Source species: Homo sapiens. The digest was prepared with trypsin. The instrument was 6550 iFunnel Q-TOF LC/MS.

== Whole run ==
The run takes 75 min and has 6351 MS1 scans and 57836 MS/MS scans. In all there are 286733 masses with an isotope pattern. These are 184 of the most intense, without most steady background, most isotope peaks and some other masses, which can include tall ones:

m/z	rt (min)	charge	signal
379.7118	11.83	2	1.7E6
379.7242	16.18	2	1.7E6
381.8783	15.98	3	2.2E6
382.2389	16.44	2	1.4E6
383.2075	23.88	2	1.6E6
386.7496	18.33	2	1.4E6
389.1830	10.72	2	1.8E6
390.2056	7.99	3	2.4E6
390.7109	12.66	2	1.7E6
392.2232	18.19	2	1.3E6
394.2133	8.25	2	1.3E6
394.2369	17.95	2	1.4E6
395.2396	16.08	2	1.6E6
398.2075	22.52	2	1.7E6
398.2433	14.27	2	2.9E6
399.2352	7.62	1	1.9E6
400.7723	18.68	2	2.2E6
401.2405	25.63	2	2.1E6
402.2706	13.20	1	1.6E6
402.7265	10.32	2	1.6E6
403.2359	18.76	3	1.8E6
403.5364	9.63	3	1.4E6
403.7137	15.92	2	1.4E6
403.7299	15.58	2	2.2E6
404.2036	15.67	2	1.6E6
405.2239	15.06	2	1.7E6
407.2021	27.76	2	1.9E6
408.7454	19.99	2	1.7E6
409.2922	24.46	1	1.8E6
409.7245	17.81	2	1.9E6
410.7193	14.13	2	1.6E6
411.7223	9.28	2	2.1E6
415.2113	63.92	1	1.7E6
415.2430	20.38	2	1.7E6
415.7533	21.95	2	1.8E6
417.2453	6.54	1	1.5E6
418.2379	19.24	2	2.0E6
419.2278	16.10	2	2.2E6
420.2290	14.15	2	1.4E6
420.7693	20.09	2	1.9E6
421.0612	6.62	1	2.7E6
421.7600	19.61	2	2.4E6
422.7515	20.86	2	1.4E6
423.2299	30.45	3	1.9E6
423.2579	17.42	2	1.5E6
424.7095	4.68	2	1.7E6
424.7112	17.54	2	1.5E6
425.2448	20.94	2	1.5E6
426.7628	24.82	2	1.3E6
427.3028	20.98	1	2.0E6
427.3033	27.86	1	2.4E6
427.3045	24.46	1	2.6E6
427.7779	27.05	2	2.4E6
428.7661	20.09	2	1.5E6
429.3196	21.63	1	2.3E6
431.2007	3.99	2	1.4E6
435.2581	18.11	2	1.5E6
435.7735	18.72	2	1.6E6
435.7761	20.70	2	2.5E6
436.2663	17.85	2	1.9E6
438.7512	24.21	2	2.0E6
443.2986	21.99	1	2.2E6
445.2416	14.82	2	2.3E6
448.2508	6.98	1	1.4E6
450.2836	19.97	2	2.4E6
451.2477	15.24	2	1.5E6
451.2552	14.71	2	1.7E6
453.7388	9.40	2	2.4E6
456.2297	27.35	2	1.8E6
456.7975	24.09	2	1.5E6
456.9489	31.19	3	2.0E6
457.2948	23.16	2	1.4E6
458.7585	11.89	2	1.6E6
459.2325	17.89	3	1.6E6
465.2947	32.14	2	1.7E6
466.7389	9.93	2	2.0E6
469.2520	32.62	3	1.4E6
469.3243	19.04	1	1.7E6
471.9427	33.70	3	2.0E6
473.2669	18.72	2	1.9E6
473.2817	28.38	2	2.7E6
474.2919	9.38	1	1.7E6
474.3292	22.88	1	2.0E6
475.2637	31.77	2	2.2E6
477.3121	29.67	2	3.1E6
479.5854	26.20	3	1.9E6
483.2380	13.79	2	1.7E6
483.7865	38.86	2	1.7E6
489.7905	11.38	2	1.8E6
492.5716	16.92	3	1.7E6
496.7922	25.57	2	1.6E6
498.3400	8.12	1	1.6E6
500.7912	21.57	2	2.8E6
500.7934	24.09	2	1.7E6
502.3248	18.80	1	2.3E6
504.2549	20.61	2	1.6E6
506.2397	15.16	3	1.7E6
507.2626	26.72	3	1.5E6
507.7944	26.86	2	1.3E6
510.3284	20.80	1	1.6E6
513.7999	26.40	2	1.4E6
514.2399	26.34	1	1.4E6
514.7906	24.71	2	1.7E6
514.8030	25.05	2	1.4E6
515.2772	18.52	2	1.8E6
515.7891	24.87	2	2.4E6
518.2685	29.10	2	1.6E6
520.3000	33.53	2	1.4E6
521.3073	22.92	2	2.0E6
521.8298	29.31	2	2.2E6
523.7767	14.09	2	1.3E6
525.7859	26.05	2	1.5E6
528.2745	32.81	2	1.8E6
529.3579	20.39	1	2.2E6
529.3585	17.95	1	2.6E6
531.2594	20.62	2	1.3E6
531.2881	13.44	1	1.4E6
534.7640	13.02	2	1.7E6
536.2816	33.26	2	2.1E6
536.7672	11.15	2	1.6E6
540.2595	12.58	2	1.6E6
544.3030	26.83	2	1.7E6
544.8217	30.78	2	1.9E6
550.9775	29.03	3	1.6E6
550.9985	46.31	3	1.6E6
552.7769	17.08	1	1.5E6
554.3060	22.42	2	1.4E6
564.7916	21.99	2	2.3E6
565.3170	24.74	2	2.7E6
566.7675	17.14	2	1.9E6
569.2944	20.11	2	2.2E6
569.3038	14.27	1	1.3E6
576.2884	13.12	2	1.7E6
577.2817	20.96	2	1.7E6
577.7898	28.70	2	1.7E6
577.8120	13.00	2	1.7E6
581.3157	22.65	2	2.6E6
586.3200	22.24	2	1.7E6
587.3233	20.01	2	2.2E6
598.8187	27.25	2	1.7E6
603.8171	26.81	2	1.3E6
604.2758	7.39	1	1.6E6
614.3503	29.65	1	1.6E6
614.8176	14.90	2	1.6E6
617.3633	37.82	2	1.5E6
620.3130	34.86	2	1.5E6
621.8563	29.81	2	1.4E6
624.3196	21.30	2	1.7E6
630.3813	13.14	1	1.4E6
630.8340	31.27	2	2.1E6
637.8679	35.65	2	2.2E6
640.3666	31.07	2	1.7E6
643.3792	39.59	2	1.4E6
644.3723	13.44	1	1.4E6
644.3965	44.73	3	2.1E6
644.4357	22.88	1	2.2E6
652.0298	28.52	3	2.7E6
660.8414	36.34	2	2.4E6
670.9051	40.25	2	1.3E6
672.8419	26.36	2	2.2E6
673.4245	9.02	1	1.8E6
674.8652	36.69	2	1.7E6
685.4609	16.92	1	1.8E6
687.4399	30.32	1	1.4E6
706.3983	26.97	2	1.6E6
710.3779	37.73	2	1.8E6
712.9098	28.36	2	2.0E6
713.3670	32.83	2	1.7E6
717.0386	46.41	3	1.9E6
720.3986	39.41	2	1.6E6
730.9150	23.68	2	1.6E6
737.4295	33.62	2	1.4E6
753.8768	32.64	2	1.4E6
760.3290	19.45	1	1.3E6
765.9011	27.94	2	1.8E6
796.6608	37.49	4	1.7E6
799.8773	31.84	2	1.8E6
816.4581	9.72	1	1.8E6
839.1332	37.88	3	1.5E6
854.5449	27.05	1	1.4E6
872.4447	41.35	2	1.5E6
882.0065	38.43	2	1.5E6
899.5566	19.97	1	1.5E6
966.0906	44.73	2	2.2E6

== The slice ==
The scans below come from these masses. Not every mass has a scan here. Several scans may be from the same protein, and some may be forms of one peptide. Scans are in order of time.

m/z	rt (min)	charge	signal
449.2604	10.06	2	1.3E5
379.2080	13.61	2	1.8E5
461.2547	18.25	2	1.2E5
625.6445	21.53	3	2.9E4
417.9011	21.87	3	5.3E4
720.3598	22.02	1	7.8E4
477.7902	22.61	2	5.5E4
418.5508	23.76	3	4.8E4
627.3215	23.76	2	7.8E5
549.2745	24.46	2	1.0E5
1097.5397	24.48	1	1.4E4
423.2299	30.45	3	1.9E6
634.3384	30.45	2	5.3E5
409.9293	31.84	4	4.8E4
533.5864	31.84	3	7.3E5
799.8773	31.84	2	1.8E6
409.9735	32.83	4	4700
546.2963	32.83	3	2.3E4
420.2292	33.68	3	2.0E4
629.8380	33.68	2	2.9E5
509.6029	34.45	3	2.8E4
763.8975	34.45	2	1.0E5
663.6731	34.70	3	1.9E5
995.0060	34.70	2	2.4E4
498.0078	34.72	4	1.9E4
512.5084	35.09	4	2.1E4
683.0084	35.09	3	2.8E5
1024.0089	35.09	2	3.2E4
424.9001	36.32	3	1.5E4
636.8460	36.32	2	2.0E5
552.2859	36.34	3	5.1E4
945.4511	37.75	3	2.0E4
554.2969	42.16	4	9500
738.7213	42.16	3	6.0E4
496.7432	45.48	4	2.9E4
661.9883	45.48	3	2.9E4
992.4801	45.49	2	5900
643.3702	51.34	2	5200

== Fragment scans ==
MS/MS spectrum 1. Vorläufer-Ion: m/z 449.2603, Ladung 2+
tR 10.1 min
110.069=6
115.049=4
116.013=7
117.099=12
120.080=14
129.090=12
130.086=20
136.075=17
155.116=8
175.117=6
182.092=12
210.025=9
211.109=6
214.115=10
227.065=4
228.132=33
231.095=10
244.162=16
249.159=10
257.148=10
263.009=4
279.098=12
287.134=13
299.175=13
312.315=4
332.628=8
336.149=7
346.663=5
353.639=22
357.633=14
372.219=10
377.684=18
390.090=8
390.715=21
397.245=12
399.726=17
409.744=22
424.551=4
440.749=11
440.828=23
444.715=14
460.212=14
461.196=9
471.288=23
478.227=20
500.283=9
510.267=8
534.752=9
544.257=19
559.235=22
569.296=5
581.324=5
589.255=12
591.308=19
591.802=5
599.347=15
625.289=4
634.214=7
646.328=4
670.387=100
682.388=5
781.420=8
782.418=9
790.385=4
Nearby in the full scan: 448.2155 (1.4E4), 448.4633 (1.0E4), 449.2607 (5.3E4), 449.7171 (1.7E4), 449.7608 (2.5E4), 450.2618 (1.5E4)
Rank 1: [+43.0058]-AIAVDPIR - 35%; [+43.0058]-AIAVDPLR - 35%; VQAQGPGLK - 5%; other - 25%
Annotated peaks for the first candidate: b1+ (115.049), y1+ (175.117), b2+ (228.132), b3+ (299.175), precursor-NH3++ (440.749), y4+ (500.283), y5+ (599.347), y6+ (670.387)

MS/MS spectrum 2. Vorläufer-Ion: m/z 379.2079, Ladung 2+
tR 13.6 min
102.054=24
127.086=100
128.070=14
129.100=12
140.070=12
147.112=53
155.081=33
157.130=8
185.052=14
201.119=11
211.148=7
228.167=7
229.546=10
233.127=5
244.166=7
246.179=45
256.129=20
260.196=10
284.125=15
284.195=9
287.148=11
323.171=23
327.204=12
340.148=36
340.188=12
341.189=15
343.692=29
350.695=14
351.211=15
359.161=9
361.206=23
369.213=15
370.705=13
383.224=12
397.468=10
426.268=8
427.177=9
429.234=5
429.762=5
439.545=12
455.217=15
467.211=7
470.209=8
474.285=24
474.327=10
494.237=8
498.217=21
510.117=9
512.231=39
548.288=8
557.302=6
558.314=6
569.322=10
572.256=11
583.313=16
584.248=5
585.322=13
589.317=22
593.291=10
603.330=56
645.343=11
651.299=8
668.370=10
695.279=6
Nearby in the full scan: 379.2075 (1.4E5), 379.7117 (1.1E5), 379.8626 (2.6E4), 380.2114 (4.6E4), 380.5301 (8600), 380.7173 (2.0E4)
Rank 1: GPEIDVK - 50%; GPELDVK - 50%
These differ only by I and L, which have the same mass.
Annotated peaks for the first candidate: immonium E (102.054), a2+ (127.086), y1-H2O+ (129.100), y1+ (147.112), b2+ (155.081), y2-H2O+ (228.167), y2+ (246.179), a3+ (256.129), b3+ (284.125), y6++ (350.695), y3+ (361.206), y4+ (474.285), b5+ (512.231), y5-H2O+ (585.322), b6-H2O+ (593.291), y5+ (603.330)

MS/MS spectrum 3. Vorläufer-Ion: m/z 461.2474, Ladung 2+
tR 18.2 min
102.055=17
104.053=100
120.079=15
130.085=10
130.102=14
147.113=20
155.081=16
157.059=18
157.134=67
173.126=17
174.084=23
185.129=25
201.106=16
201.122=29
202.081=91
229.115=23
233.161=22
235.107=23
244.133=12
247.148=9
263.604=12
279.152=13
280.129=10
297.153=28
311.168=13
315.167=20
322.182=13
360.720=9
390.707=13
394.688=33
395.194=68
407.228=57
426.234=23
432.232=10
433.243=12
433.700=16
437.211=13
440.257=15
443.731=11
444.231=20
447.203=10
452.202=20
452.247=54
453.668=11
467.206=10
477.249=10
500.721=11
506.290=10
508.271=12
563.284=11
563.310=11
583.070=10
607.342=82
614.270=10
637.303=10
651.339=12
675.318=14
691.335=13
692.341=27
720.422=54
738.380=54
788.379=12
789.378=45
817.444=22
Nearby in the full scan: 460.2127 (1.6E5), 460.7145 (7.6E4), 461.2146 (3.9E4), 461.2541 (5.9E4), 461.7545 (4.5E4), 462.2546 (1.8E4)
Rank 1: SNLVSHHK - 90%
Annotated peaks: y1-NH3+ (130.085), y1+ (147.113), a2+ (174.084), b2+ (202.081), b3-H2O+ (297.153), b3+ (315.167), precursor-H2O++ (452.247), y4+ (508.271), y5+ (607.342), y6+ (720.422), y7-NH3+ (817.444)

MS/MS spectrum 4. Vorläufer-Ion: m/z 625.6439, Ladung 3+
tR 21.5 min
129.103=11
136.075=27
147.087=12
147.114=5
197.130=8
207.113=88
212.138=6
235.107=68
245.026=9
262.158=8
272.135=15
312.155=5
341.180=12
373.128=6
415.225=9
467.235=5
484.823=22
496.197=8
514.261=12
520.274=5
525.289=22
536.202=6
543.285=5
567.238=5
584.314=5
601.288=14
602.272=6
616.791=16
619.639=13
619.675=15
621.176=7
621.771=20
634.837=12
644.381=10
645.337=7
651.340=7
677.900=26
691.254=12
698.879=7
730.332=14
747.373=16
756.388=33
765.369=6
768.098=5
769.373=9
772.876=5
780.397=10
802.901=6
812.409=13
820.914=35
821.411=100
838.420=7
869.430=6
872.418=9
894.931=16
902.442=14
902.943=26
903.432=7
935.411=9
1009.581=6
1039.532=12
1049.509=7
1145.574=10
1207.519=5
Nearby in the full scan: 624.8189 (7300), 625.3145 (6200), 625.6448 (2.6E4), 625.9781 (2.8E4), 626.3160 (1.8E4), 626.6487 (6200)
Rank 1: AYEDQTKPVLEYYQK - 99%
Annotated peaks: y1-H2O+ (129.103), immonium Y (136.075), y1+ (147.114), a2+ (207.113), b2+ (235.107), y8++ (520.274), y9++ (584.314), y4+ (601.288), precursor-H2O+++ (619.639), y10++ (634.837), b6-NH3+ (691.254), y11++ (698.879), y5+ (730.332), y12-H2O++ (747.373), y12++ (756.388), y13-NH3++ (812.409), y13++ (820.914), y14++ (902.442), y14++ iso1 (902.943), y8+ (1039.532), b10+ (1145.574)

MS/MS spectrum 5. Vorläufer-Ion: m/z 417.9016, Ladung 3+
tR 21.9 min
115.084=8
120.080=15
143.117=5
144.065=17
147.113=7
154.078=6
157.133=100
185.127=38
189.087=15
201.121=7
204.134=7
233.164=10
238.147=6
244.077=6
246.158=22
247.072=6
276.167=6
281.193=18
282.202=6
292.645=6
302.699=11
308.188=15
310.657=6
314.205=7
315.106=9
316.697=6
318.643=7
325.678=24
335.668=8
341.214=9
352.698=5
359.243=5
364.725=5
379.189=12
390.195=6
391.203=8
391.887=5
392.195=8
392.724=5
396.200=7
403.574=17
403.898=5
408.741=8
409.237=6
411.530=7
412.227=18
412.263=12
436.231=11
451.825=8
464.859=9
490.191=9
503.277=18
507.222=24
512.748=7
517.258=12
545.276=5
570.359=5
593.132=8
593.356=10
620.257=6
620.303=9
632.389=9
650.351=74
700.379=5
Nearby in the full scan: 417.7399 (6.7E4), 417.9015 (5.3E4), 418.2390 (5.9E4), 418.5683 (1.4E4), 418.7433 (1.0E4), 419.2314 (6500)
Rank 1: not identified

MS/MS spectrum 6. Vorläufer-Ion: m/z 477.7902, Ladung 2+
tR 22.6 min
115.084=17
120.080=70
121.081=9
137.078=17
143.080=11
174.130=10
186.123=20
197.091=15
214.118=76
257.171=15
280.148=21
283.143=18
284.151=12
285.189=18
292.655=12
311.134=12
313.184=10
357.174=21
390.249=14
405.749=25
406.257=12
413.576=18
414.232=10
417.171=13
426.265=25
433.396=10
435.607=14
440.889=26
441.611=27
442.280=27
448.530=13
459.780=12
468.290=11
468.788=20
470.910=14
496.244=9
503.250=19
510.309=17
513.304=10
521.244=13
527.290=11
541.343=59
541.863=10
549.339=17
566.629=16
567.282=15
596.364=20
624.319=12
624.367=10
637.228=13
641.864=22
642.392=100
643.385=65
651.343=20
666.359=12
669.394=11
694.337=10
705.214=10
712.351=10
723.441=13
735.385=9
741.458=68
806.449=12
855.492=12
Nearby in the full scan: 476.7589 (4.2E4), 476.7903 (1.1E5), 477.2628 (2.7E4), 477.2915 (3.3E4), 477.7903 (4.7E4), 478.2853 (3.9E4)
Rank 1: VNVTVRPGL - 99%
Annotated peaks: a2+ (186.123), b2-NH3+ (197.091), b2+ (214.118), a3+ (285.189), b3+ (313.184), b4+ (414.232), y4+ (442.280), precursor-H2O++ (468.788), b5+ (513.304), y5+ (541.343), y6+ (642.392), b6+ (669.394), y7-H2O+ (723.441), y7+ (741.458), b8-NH3+ (806.449), y8+ (855.492)

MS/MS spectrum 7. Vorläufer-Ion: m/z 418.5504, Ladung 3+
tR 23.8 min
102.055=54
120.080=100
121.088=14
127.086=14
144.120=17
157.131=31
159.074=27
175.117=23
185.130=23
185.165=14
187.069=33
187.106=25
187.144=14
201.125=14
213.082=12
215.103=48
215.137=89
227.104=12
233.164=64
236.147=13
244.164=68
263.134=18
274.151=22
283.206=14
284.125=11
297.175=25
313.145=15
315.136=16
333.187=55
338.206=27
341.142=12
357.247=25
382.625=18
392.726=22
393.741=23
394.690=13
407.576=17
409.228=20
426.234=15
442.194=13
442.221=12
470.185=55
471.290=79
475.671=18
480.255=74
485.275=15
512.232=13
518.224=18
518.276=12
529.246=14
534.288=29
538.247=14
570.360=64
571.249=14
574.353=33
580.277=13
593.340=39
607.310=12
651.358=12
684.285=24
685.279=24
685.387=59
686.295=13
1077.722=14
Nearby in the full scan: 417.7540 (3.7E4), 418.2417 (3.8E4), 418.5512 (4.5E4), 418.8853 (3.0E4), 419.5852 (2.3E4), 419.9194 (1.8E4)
Rank 1: GEGPEVDVNLPK - 99%
Annotated peaks: immonium E (102.055), a2+ (159.074), b2+ (187.069), y4++ (236.147), y2+ (244.164), EGP internal (284.125), b4+ (341.142), y3+ (357.247), y7++ (392.726), b5+ (470.185), y4+ (471.290), y10++ (534.288), y5+ (570.360), b7+ (684.285), y6+ (685.387)

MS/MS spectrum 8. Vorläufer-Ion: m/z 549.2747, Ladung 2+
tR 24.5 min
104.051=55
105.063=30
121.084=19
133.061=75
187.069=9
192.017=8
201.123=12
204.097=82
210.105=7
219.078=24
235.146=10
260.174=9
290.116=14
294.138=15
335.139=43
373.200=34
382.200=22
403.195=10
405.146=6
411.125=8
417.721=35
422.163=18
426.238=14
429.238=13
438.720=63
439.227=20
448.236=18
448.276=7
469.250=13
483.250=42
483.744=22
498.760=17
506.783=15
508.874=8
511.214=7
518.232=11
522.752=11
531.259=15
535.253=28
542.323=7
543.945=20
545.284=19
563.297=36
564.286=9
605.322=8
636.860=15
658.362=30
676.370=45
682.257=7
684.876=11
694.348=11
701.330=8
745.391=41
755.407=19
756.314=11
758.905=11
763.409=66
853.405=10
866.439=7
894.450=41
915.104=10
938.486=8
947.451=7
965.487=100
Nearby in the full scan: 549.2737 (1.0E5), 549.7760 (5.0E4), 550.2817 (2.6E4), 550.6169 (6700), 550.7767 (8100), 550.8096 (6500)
Rank 1: HTGPGILSMAN - 85%; HTGPGLLSMAN - 10%
These differ only by I and L, which have the same mass.
Annotated peaks for the first candidate: immonium M (104.051), y1+ (133.061), y2-NH3+ (187.069), LS internal (201.123), y2+ (204.097), SM internal (219.078), SMA internal (290.116), y3+ (335.139), b8-H2O++ (373.200), y4-NH3+ (405.146), b9-H2O++ (438.720), b10++ (483.250), y5-NH3+ (518.232), y5+ (535.253), b6-H2O+ (545.284), b6+ (563.297), b7-H2O+ (658.362), b8-H2O+ (745.391), b8+ (763.409), b9+ (894.450), b10+ (965.487)

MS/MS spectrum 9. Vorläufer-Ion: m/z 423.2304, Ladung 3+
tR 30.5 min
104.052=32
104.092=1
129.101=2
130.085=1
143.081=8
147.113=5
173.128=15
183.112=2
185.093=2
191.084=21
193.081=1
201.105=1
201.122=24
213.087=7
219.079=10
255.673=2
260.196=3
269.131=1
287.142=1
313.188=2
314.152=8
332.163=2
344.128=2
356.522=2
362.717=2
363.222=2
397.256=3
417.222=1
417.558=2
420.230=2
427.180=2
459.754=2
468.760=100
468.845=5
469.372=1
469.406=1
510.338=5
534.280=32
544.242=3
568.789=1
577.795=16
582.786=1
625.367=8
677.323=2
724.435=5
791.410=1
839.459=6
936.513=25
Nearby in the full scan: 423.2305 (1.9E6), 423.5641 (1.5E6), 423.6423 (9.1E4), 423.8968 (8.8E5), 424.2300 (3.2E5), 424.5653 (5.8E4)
Rank 1: ISMPDVDLHLK - 99%
Annotated peaks: immonium M (104.052), y1-H2O+ (129.101), y1-NH3+ (130.085), y1+ (147.113), a2+ (173.128), b2-H2O+ (183.112), PD-CO internal (185.093), SM-CO internal (191.084), b2+ (201.122), PD internal (213.087), SM internal (219.079), y4++ (255.673), y2+ (260.196), y5++ (313.188), b3-H2O+ (314.152), b3+ (332.163), MPD internal (344.128), y9+++ (356.522), y6++ (362.717), y3+ (397.256), precursor-H2O+++ (417.222), precursor-H2O+++ iso1 (417.558), y7++ (420.230), PDVD internal (427.180), y8-H2O++ (459.754), y8++ (468.760), y4+ (510.338), y9++ (534.280), b5+ (544.242), y10-H2O++ (568.789), y10++ (577.795), y5+ (625.367), PDVDLH internal (677.323), y6+ (724.435), y7+ (839.459), y8+ (936.513)

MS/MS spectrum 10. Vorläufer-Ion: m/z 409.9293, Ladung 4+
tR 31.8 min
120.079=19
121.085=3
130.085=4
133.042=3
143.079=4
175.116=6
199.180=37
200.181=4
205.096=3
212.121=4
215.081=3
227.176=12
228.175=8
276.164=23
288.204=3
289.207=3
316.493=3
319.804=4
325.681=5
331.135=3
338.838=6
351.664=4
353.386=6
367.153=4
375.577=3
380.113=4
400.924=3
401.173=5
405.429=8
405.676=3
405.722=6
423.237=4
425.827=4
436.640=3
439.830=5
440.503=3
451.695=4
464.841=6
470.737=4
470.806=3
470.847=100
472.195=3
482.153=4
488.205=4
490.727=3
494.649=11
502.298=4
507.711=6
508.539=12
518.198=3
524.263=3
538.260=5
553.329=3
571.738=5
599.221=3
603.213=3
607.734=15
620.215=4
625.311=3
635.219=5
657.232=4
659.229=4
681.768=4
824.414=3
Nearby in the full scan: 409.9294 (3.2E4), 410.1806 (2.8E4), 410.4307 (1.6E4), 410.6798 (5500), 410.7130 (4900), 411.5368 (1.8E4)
Rank 1: unidentified

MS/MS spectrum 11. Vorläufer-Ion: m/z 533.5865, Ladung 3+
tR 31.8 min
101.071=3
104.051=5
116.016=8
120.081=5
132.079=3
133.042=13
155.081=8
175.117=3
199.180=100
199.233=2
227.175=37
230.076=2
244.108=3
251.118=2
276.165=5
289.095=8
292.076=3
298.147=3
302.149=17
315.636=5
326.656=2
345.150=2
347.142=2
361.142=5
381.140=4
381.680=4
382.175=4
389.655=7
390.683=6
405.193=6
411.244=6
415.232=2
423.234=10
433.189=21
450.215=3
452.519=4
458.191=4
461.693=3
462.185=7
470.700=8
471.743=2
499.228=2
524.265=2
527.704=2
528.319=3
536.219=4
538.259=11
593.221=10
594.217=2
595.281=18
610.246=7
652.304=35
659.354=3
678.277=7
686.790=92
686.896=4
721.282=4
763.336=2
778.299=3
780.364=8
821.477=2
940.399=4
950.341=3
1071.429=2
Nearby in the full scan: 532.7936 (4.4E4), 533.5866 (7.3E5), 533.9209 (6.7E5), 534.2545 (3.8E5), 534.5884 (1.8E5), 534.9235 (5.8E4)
Rank 1: IIPGFMC[+57.0215]QGGDFTR - 99%
Annotated peaks: immonium Q (101.071), immonium M (104.051), immonium F (120.081), immonium C(cam) (133.042), PG internal (155.081), y1+ (175.117), a2+ (199.180), b2+ (227.175), GGD internal (230.076), y2+ (276.165), C[+57.0215]Q internal (289.095), MC[+57.0215] internal (292.076), y5++ (298.147), PGF internal (302.149), y6++ (326.656), y7-H2O++ (381.680), y7-NH3++ (382.175), y7++ (390.683), IPGF internal (415.232), y3+ (423.234), PGFM internal (433.189), y8-H2O++ (461.693), y8-NH3++ (462.185), y8++ (470.700), y9-NH3++ (527.704), b5+ (528.319), y9++ (536.219), y4+ (538.259), PGFMC[+57.0215] internal (593.221), y5+ (595.281), y6+ (652.304), b6+ (659.354), y12-NH3++ (678.277), y12++ (686.790), PGFMC[+57.0215]Q internal (721.282), y7-NH3+ (763.336), y7+ (780.364), y8+ (940.399), y9+ (1071.429)

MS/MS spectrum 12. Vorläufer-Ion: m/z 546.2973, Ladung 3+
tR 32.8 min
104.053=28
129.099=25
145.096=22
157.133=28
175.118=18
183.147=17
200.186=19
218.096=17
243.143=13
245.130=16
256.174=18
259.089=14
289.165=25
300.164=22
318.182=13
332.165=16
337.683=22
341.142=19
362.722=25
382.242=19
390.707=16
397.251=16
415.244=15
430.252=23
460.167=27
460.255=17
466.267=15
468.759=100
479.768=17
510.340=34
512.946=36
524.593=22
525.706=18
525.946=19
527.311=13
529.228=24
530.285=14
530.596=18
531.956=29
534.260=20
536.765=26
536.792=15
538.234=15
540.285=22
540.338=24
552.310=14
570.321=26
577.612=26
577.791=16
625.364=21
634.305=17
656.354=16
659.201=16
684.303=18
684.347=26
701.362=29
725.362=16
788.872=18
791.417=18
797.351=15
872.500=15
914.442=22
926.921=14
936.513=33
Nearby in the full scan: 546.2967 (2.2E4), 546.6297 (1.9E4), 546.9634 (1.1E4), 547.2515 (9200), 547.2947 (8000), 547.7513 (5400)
Relative to scan 9, this peptide measures about 369.20 Da heavier. Recurring here: that scan's y3+, y4+, y5+, y6++, y8+, y8++ and y10++. Shifted by that mass: that scan's b2+ to 570.321 (b5+ here), b3+ to 701.362 (b6+ here).
Rank 1: [+43.0058]-TPKISMPDVDLHLK - 85%; other - 15%
Annotated peaks: immonium M (104.053), ISM internal (332.165), y6++ (362.722), b7-H2O++ (390.707), y3+ (397.251), KISM internal (460.255), b4-NH3+ (466.267), y8++ (468.759), y4+ (510.340), precursor-H2O+++ (540.285), b5-H2O+ (552.310), b5+ (570.321), y10++ (577.791), y5+ (625.364), b6+ (701.362), y8+ (936.513)

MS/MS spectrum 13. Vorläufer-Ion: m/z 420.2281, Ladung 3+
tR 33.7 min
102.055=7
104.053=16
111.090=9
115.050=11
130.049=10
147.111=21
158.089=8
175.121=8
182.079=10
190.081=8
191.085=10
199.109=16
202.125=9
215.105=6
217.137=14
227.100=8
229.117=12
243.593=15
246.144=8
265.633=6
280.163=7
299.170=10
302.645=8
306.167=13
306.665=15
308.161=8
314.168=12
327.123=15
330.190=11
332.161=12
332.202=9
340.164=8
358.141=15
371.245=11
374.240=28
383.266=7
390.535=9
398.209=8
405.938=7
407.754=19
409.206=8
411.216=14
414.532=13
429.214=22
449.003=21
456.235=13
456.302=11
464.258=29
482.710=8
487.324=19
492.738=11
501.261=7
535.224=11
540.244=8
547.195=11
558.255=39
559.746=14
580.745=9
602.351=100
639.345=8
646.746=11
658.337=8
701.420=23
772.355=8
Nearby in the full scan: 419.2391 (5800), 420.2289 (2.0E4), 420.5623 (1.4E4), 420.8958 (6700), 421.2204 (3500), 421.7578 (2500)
Rank 1: ISMPEVDLNLK - 95%
Annotated peaks: immonium E (102.055), immonium M (104.053), y1+ (147.111), b3+ (332.161), MPE internal (358.141), y3+ (374.240), b4+ (429.214), y8++ (464.258), y4+ (487.324), b5-H2O+ (540.244), b5+ (558.255), y5+ (602.351), y6+ (701.420), b7+ (772.355)

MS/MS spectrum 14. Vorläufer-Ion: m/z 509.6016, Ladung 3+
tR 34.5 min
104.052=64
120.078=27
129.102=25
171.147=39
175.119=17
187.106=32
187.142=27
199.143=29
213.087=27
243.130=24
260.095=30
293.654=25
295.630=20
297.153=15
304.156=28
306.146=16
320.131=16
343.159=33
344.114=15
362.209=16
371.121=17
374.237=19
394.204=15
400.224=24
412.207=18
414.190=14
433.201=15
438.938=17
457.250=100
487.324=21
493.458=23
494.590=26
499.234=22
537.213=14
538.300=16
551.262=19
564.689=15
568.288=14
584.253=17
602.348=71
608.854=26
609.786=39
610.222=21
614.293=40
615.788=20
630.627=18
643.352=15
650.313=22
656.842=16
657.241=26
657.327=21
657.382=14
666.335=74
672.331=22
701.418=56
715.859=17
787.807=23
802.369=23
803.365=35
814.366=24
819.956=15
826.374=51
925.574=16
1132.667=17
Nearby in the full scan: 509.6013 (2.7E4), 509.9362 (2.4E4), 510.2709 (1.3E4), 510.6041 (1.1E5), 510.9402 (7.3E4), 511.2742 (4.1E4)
Rank 1: APNISMPDVDLNLK - 90%
Annotated peaks: immonium M (104.052), y1-H2O+ (129.102), DLN internal (343.159), y3+ (374.237), y8++ (457.250), y4+ (487.324), y5+ (602.348), b6+ (614.293), y6+ (701.418), b8+ (826.374)

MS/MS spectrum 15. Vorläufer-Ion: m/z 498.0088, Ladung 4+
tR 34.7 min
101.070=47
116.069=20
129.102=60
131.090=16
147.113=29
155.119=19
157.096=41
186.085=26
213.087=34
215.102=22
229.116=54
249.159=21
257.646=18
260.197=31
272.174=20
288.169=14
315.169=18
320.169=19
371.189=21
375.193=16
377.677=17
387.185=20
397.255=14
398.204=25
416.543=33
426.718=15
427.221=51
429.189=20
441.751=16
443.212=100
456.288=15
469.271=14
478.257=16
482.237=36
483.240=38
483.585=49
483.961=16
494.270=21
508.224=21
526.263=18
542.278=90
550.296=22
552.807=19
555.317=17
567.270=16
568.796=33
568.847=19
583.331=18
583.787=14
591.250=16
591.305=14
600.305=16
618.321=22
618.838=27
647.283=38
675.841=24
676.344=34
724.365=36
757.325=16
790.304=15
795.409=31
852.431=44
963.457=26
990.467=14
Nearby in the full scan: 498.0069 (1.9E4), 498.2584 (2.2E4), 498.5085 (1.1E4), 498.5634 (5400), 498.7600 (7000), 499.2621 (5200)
Rank 1: VDIDVPDVGVQGPDWHLK - 99%
Annotated peaks: immonium Q (101.070), y1-H2O+ (129.102), y1+ (147.113), b2+ (215.102), y2+ (260.197), DVGV internal (371.189), y3+ (397.255), y6++ (398.204), y7++ (426.718), b4+ (443.212), y8-NH3++ (482.237), y13+++ (483.240), b5+ (542.278), y10++ (568.796), y4+ (583.331), y11++ (618.321), y12++ (675.841), y12++ iso1 (676.344), y13++ (724.365), y6+ (795.409), y7+ (852.431), y8-NH3+ (963.457)

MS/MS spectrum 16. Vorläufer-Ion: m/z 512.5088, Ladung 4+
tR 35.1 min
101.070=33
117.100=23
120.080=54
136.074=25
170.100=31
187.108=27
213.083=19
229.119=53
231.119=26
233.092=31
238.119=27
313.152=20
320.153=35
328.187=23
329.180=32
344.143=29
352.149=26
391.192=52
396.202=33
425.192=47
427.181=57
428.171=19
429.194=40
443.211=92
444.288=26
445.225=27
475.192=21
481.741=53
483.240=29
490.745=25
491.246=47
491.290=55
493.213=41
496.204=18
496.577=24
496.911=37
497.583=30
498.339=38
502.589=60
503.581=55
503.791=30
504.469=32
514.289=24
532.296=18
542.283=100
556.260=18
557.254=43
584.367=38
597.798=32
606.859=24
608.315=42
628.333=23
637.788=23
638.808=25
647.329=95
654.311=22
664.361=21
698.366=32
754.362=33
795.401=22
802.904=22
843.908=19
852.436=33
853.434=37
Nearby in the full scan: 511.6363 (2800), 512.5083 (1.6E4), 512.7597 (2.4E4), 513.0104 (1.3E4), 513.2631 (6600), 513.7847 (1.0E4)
Rank 1: VDIDVPDVDVQGPDWHLK - 99%
Annotated peaks: immonium Q (101.070), a2+ (187.108), b3+ (328.187), DID internal (344.143), DVPD internal (427.181), b4+ (443.211), y8-H2O++ (481.741), y8++ (490.745), y13+++ (502.589), a5+ (514.289), b5+ (542.283), y10++ (597.798), y11-NH3++ (638.808), y11++ (647.329), PDVDVQ internal (654.311), y5+ (698.366), b7+ (754.362), y6+ (795.401), y14++ (802.904), y7+ (852.436), b8+ (853.434)

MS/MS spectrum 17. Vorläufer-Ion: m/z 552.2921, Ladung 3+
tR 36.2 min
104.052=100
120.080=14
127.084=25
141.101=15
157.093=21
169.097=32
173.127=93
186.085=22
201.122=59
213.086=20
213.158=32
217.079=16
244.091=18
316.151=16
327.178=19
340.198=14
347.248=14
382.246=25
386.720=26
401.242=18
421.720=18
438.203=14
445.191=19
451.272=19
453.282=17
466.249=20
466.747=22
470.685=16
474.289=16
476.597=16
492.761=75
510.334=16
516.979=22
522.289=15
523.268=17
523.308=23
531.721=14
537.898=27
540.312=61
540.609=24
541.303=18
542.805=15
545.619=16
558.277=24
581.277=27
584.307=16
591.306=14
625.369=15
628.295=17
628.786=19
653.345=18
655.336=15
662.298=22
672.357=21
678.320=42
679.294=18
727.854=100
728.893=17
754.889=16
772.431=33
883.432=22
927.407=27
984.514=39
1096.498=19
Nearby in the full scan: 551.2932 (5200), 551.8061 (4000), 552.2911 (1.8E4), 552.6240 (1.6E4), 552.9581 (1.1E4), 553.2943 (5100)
Rank 1: [+43.0058]-APKISMPDFDLHLK - 85%; APK[+43.0058]ISMPDFDLHLK - 5%
Positional isomers that this scan does not fully resolve.
Annotated peaks for the first candidate: immonium M (104.052), immonium F (120.080), b6-H2O++ (327.178), b3+ (340.198), y6++ (386.720), b4+ (453.282), y8++ (492.761), y4+ (510.334), b5+ (540.312), y9++ (558.277), y5+ (625.369), b6-H2O+ (653.345), b13++ (754.889), y6+ (772.431), b8+ (883.432), y8+ (984.514)

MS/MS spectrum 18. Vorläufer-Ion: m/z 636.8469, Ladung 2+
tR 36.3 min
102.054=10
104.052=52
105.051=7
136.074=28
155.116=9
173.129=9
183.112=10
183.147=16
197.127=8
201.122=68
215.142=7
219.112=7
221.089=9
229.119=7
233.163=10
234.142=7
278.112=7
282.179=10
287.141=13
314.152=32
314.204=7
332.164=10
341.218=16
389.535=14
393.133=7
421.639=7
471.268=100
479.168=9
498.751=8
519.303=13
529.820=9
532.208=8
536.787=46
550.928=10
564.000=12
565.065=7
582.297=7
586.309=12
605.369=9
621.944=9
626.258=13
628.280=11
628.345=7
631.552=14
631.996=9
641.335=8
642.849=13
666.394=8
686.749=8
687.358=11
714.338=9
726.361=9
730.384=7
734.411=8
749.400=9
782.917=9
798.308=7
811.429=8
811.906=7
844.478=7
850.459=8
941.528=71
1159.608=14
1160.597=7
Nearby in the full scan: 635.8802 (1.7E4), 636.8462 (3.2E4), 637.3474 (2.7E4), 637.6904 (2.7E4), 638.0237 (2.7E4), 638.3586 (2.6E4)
Rank 1: ISMPEIDLNLK - 90%
Annotated peaks: immonium E (102.054), immonium M (104.052), a2+ (173.129), b2-H2O+ (183.112), b2+ (201.122), ID internal (229.119), b3-H2O+ (314.152), b3+ (332.164), LNL internal (341.218), y8++ (471.268), y9++ (536.787), y7+ (844.478), y8+ (941.528), y10+ (1159.608)

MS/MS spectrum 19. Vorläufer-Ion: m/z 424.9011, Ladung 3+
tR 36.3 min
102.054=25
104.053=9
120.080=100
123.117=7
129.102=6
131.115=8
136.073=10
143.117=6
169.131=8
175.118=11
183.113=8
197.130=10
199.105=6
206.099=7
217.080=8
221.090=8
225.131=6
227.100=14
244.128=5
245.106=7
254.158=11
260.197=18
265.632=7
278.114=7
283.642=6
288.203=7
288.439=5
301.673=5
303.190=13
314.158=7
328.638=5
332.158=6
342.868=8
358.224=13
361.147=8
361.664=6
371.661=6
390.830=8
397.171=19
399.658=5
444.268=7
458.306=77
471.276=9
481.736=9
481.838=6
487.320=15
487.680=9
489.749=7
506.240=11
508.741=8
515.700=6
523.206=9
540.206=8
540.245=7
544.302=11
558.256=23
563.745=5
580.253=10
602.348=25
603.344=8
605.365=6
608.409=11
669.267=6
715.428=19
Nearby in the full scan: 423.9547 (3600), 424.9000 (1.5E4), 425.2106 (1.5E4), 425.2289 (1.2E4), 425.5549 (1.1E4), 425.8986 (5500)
Rank 1: ISMPEIDLNLK - 99%
Annotated peaks: immonium E (102.054), immonium M (104.053), y1-H2O+ (129.102), b2-H2O+ (183.113), y2+ (260.197), y5++ (301.673), b3-H2O+ (314.158), b3+ (332.158), y6++ (358.224), y8++ (471.276), y4+ (487.320), b5-H2O+ (540.245), b5+ (558.256), y5+ (602.348), y6+ (715.428)

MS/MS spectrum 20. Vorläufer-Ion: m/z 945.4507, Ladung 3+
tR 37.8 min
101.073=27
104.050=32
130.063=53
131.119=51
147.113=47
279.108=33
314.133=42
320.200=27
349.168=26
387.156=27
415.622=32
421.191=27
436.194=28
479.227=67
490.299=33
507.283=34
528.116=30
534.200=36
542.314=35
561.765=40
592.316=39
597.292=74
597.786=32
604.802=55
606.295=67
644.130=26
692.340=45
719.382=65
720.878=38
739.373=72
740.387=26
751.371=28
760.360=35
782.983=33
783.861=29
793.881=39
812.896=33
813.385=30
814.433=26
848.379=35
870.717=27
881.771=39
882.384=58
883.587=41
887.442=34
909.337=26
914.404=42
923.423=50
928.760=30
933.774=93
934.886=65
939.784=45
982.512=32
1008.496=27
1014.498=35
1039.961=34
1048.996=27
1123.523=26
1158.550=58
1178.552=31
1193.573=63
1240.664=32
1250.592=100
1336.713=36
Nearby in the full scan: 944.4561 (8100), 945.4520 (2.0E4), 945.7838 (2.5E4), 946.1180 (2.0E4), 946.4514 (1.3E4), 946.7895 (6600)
Rank 1: [+43.0058]-HTGPGILSMANAGPNTNGSQFFIC[+57.0215]TAK - 30%; other - 70%
Annotated peaks: immonium M (104.050), y1+ (147.113), FIC[+57.0215] internal (421.191), b4+ (436.194), y4+ (479.227), b11++ (561.765), y5+ (592.316), b12++ (597.292), b6+ (606.295), b7+ (719.382), y6+ (739.373), y14-H2O++ (783.861), y16-NH3++ (848.379), precursor-NH3+++ (939.784), b10+ (1008.496), y8+ (1014.498), b21-NH3++ (1039.961), y10+ (1158.550), b23++ (1178.552), b12+ (1193.573), b13+ (1250.592)

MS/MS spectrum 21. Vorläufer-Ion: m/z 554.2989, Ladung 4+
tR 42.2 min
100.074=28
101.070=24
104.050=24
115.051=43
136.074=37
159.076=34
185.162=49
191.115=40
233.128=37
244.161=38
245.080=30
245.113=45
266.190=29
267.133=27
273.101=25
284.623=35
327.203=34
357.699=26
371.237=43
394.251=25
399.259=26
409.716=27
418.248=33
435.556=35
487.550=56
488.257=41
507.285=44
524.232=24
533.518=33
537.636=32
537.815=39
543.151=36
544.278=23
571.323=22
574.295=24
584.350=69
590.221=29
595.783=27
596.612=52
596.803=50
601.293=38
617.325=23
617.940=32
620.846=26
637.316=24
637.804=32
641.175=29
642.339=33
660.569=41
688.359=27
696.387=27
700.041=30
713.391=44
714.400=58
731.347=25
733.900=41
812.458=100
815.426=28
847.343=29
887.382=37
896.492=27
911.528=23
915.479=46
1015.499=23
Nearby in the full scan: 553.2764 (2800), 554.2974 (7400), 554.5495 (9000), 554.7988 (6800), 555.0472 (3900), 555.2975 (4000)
Rank 1: AFLDFHALPYQVVEVNPVR - 90%
Annotated peaks: immonium Q (101.070), immonium Y (136.074), a2+ (191.115), QVV internal (327.203), y3+ (371.237), y5+ (584.350), y6+ (713.391), b6+ (731.347), y13-NH3++ (733.900), y7+ (812.458), y8+ (911.528)

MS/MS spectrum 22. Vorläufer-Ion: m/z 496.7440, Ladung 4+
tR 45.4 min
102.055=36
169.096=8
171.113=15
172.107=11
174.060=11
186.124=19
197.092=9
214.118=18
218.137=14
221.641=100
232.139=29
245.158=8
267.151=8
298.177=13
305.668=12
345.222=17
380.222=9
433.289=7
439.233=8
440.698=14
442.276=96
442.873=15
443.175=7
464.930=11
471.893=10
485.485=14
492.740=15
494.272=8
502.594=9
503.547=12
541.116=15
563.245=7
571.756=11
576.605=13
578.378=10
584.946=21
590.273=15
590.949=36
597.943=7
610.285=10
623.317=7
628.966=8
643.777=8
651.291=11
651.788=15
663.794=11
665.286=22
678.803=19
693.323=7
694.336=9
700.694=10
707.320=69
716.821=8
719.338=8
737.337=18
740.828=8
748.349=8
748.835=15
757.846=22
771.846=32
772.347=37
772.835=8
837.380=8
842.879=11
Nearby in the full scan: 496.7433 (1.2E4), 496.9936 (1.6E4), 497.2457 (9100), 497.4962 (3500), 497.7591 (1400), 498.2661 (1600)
Rank 1: VNPTVFFDIAVDGEPLGR + a calcium ion in place of two protons (+37.947 Da) (site open) - 90%
Annotated peaks: immonium E (102.055), a2+ (186.124), b2-NH3+ (197.092), b2+ (214.118), y4++ (221.641), y2+ (232.139), PTV internal (298.177), y6-H2O++ (305.668), y3+ (345.222), y8++ (440.698), y4+ (442.276), y11++ (590.273), y12++ (663.794), y13++ (737.337), y15++ (837.380)

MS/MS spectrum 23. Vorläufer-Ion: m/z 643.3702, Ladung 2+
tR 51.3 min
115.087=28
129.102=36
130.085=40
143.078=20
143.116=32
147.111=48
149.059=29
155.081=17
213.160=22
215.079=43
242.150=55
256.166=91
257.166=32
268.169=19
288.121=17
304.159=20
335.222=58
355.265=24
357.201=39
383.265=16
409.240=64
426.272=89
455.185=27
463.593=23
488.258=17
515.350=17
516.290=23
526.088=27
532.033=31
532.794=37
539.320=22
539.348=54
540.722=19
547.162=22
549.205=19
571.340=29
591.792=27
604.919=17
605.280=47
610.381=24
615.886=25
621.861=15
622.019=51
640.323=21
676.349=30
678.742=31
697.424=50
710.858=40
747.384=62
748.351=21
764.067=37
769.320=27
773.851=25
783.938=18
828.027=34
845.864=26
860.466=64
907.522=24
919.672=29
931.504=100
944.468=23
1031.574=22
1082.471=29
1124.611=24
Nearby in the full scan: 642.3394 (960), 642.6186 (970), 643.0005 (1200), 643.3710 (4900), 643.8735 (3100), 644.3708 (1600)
Rank 1: [+43.0058]-VLVALASEELAK - 85%; other - 15%
Annotated peaks: a1+ (115.087), y1-H2O+ (129.102), y1-NH3+ (130.085), b1+ (143.078), y1+ (147.111), b2+ (256.166), b4+ (426.272), b5+ (539.348), b6+ (610.381), y6+ (676.349), b7+ (697.424), y7+ (747.384), y8+ (860.466), y9+ (931.504)

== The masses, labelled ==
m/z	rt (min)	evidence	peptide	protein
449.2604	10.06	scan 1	[+43.0058]-AIAVDPIR (only a guess)	NID2 (or a close relative), if the peptide is right
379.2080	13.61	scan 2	GPEIDVK (I or L uncertain)	AHNAK
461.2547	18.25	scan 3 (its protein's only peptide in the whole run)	SNLVSHHK	ZNF234 (rests on one peptide)
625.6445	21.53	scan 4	AYEDQTKPVLEYYQK	AK3
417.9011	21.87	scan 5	unlabelled	-
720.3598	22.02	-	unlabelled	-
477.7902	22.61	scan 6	VNVTVRPGL	DDT (or a close relative)
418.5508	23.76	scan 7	GEGPEVDVNLPK	AHNAK
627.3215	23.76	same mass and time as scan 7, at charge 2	GEGPEVDVNLPK	AHNAK
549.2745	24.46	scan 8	HTGPGILSMAN	PPIA (or a close relative)
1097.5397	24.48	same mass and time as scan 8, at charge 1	HTGPGILSMAN	PPIA (or a close relative)
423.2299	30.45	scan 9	ISMPDVDLHLK	AHNAK
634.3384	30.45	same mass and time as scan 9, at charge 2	ISMPDVDLHLK	AHNAK
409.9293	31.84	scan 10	unlabelled	-
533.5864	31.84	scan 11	IIPGFMC[+57.0215]QGGDFTR	PPIA (or a close relative)
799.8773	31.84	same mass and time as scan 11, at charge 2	IIPGFMC[+57.0215]QGGDFTR	PPIA (or a close relative)
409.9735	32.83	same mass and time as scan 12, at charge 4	[+43.0058]-TPKISMPDVDLHLK	AHNAK
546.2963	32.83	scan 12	[+43.0058]-TPKISMPDVDLHLK	AHNAK
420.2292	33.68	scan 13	ISMPEVDLNLK	AHNAK
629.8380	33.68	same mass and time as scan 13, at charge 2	ISMPEVDLNLK	AHNAK
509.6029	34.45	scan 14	APNISMPDVDLNLK	AHNAK
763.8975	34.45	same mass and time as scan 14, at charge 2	APNISMPDVDLNLK	AHNAK
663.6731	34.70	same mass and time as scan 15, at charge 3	VDIDVPDVGVQGPDWHLK	AHNAK
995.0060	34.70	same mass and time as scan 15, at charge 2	VDIDVPDVGVQGPDWHLK	AHNAK
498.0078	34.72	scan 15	VDIDVPDVGVQGPDWHLK	AHNAK
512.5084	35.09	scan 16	VDIDVPDVDVQGPDWHLK	AHNAK
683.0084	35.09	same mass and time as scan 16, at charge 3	VDIDVPDVDVQGPDWHLK	AHNAK
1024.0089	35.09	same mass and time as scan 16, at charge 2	VDIDVPDVDVQGPDWHLK	AHNAK
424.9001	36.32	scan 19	ISMPEIDLNLK	AHNAK
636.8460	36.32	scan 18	ISMPEIDLNLK	AHNAK
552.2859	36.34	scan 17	[+43.0058]-APKISMPDFDLHLK (site uncertain)	AHNAK
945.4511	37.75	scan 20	[+43.0058]-HTGPGILSMANAGPNTNGSQFFIC[+57.0215]TAK (only a guess)	PPIA, if the peptide is right
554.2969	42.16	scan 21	AFLDFHALPYQVVEVNPVR	PTGES2
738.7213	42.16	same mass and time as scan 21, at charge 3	AFLDFHALPYQVVEVNPVR	PTGES2
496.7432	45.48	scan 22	VNPTVFFDIAVDGEPLGR with a calcium ion in place of two protons (+37.947 Da) (unlocalised)	PPIA
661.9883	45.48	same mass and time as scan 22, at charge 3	VNPTVFFDIAVDGEPLGR plus a calcium ion in place of two protons (+37.947 Da), site not determined	PPIA
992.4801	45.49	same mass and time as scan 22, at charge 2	VNPTVFFDIAVDGEPLGR and a calcium ion in place of two protons (+37.947 Da), position not fixed by the fragments	PPIA
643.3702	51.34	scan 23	[+43.0058]-VLVALASEELAK	ESYT2

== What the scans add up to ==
- Scans 2, 7, 9, 12, 13, 14, 15, 16, 17, 18 and 19: 10 peptides of Neuroblast differentiation-associated protein AHNAK (AHNAK, Q09666). These scans cover residues 818-828, 1141-1152, 1192-1205, 1610-1616, 2450-2463, 2576-2589, 3004-3021, 3293-3303, 4129-4139 and 4170-4187 of its 5890 residues.
- Scans 8, 11 and 22: 3 peptides of Peptidyl-prolyl cis-trans isomerase A (PPIA, P62937). These scans cover residues 2-19, 56-69 and 92-102 of its 165 residues. 2 of the peptides could also come from a close relative. Scan 20 may belong here too.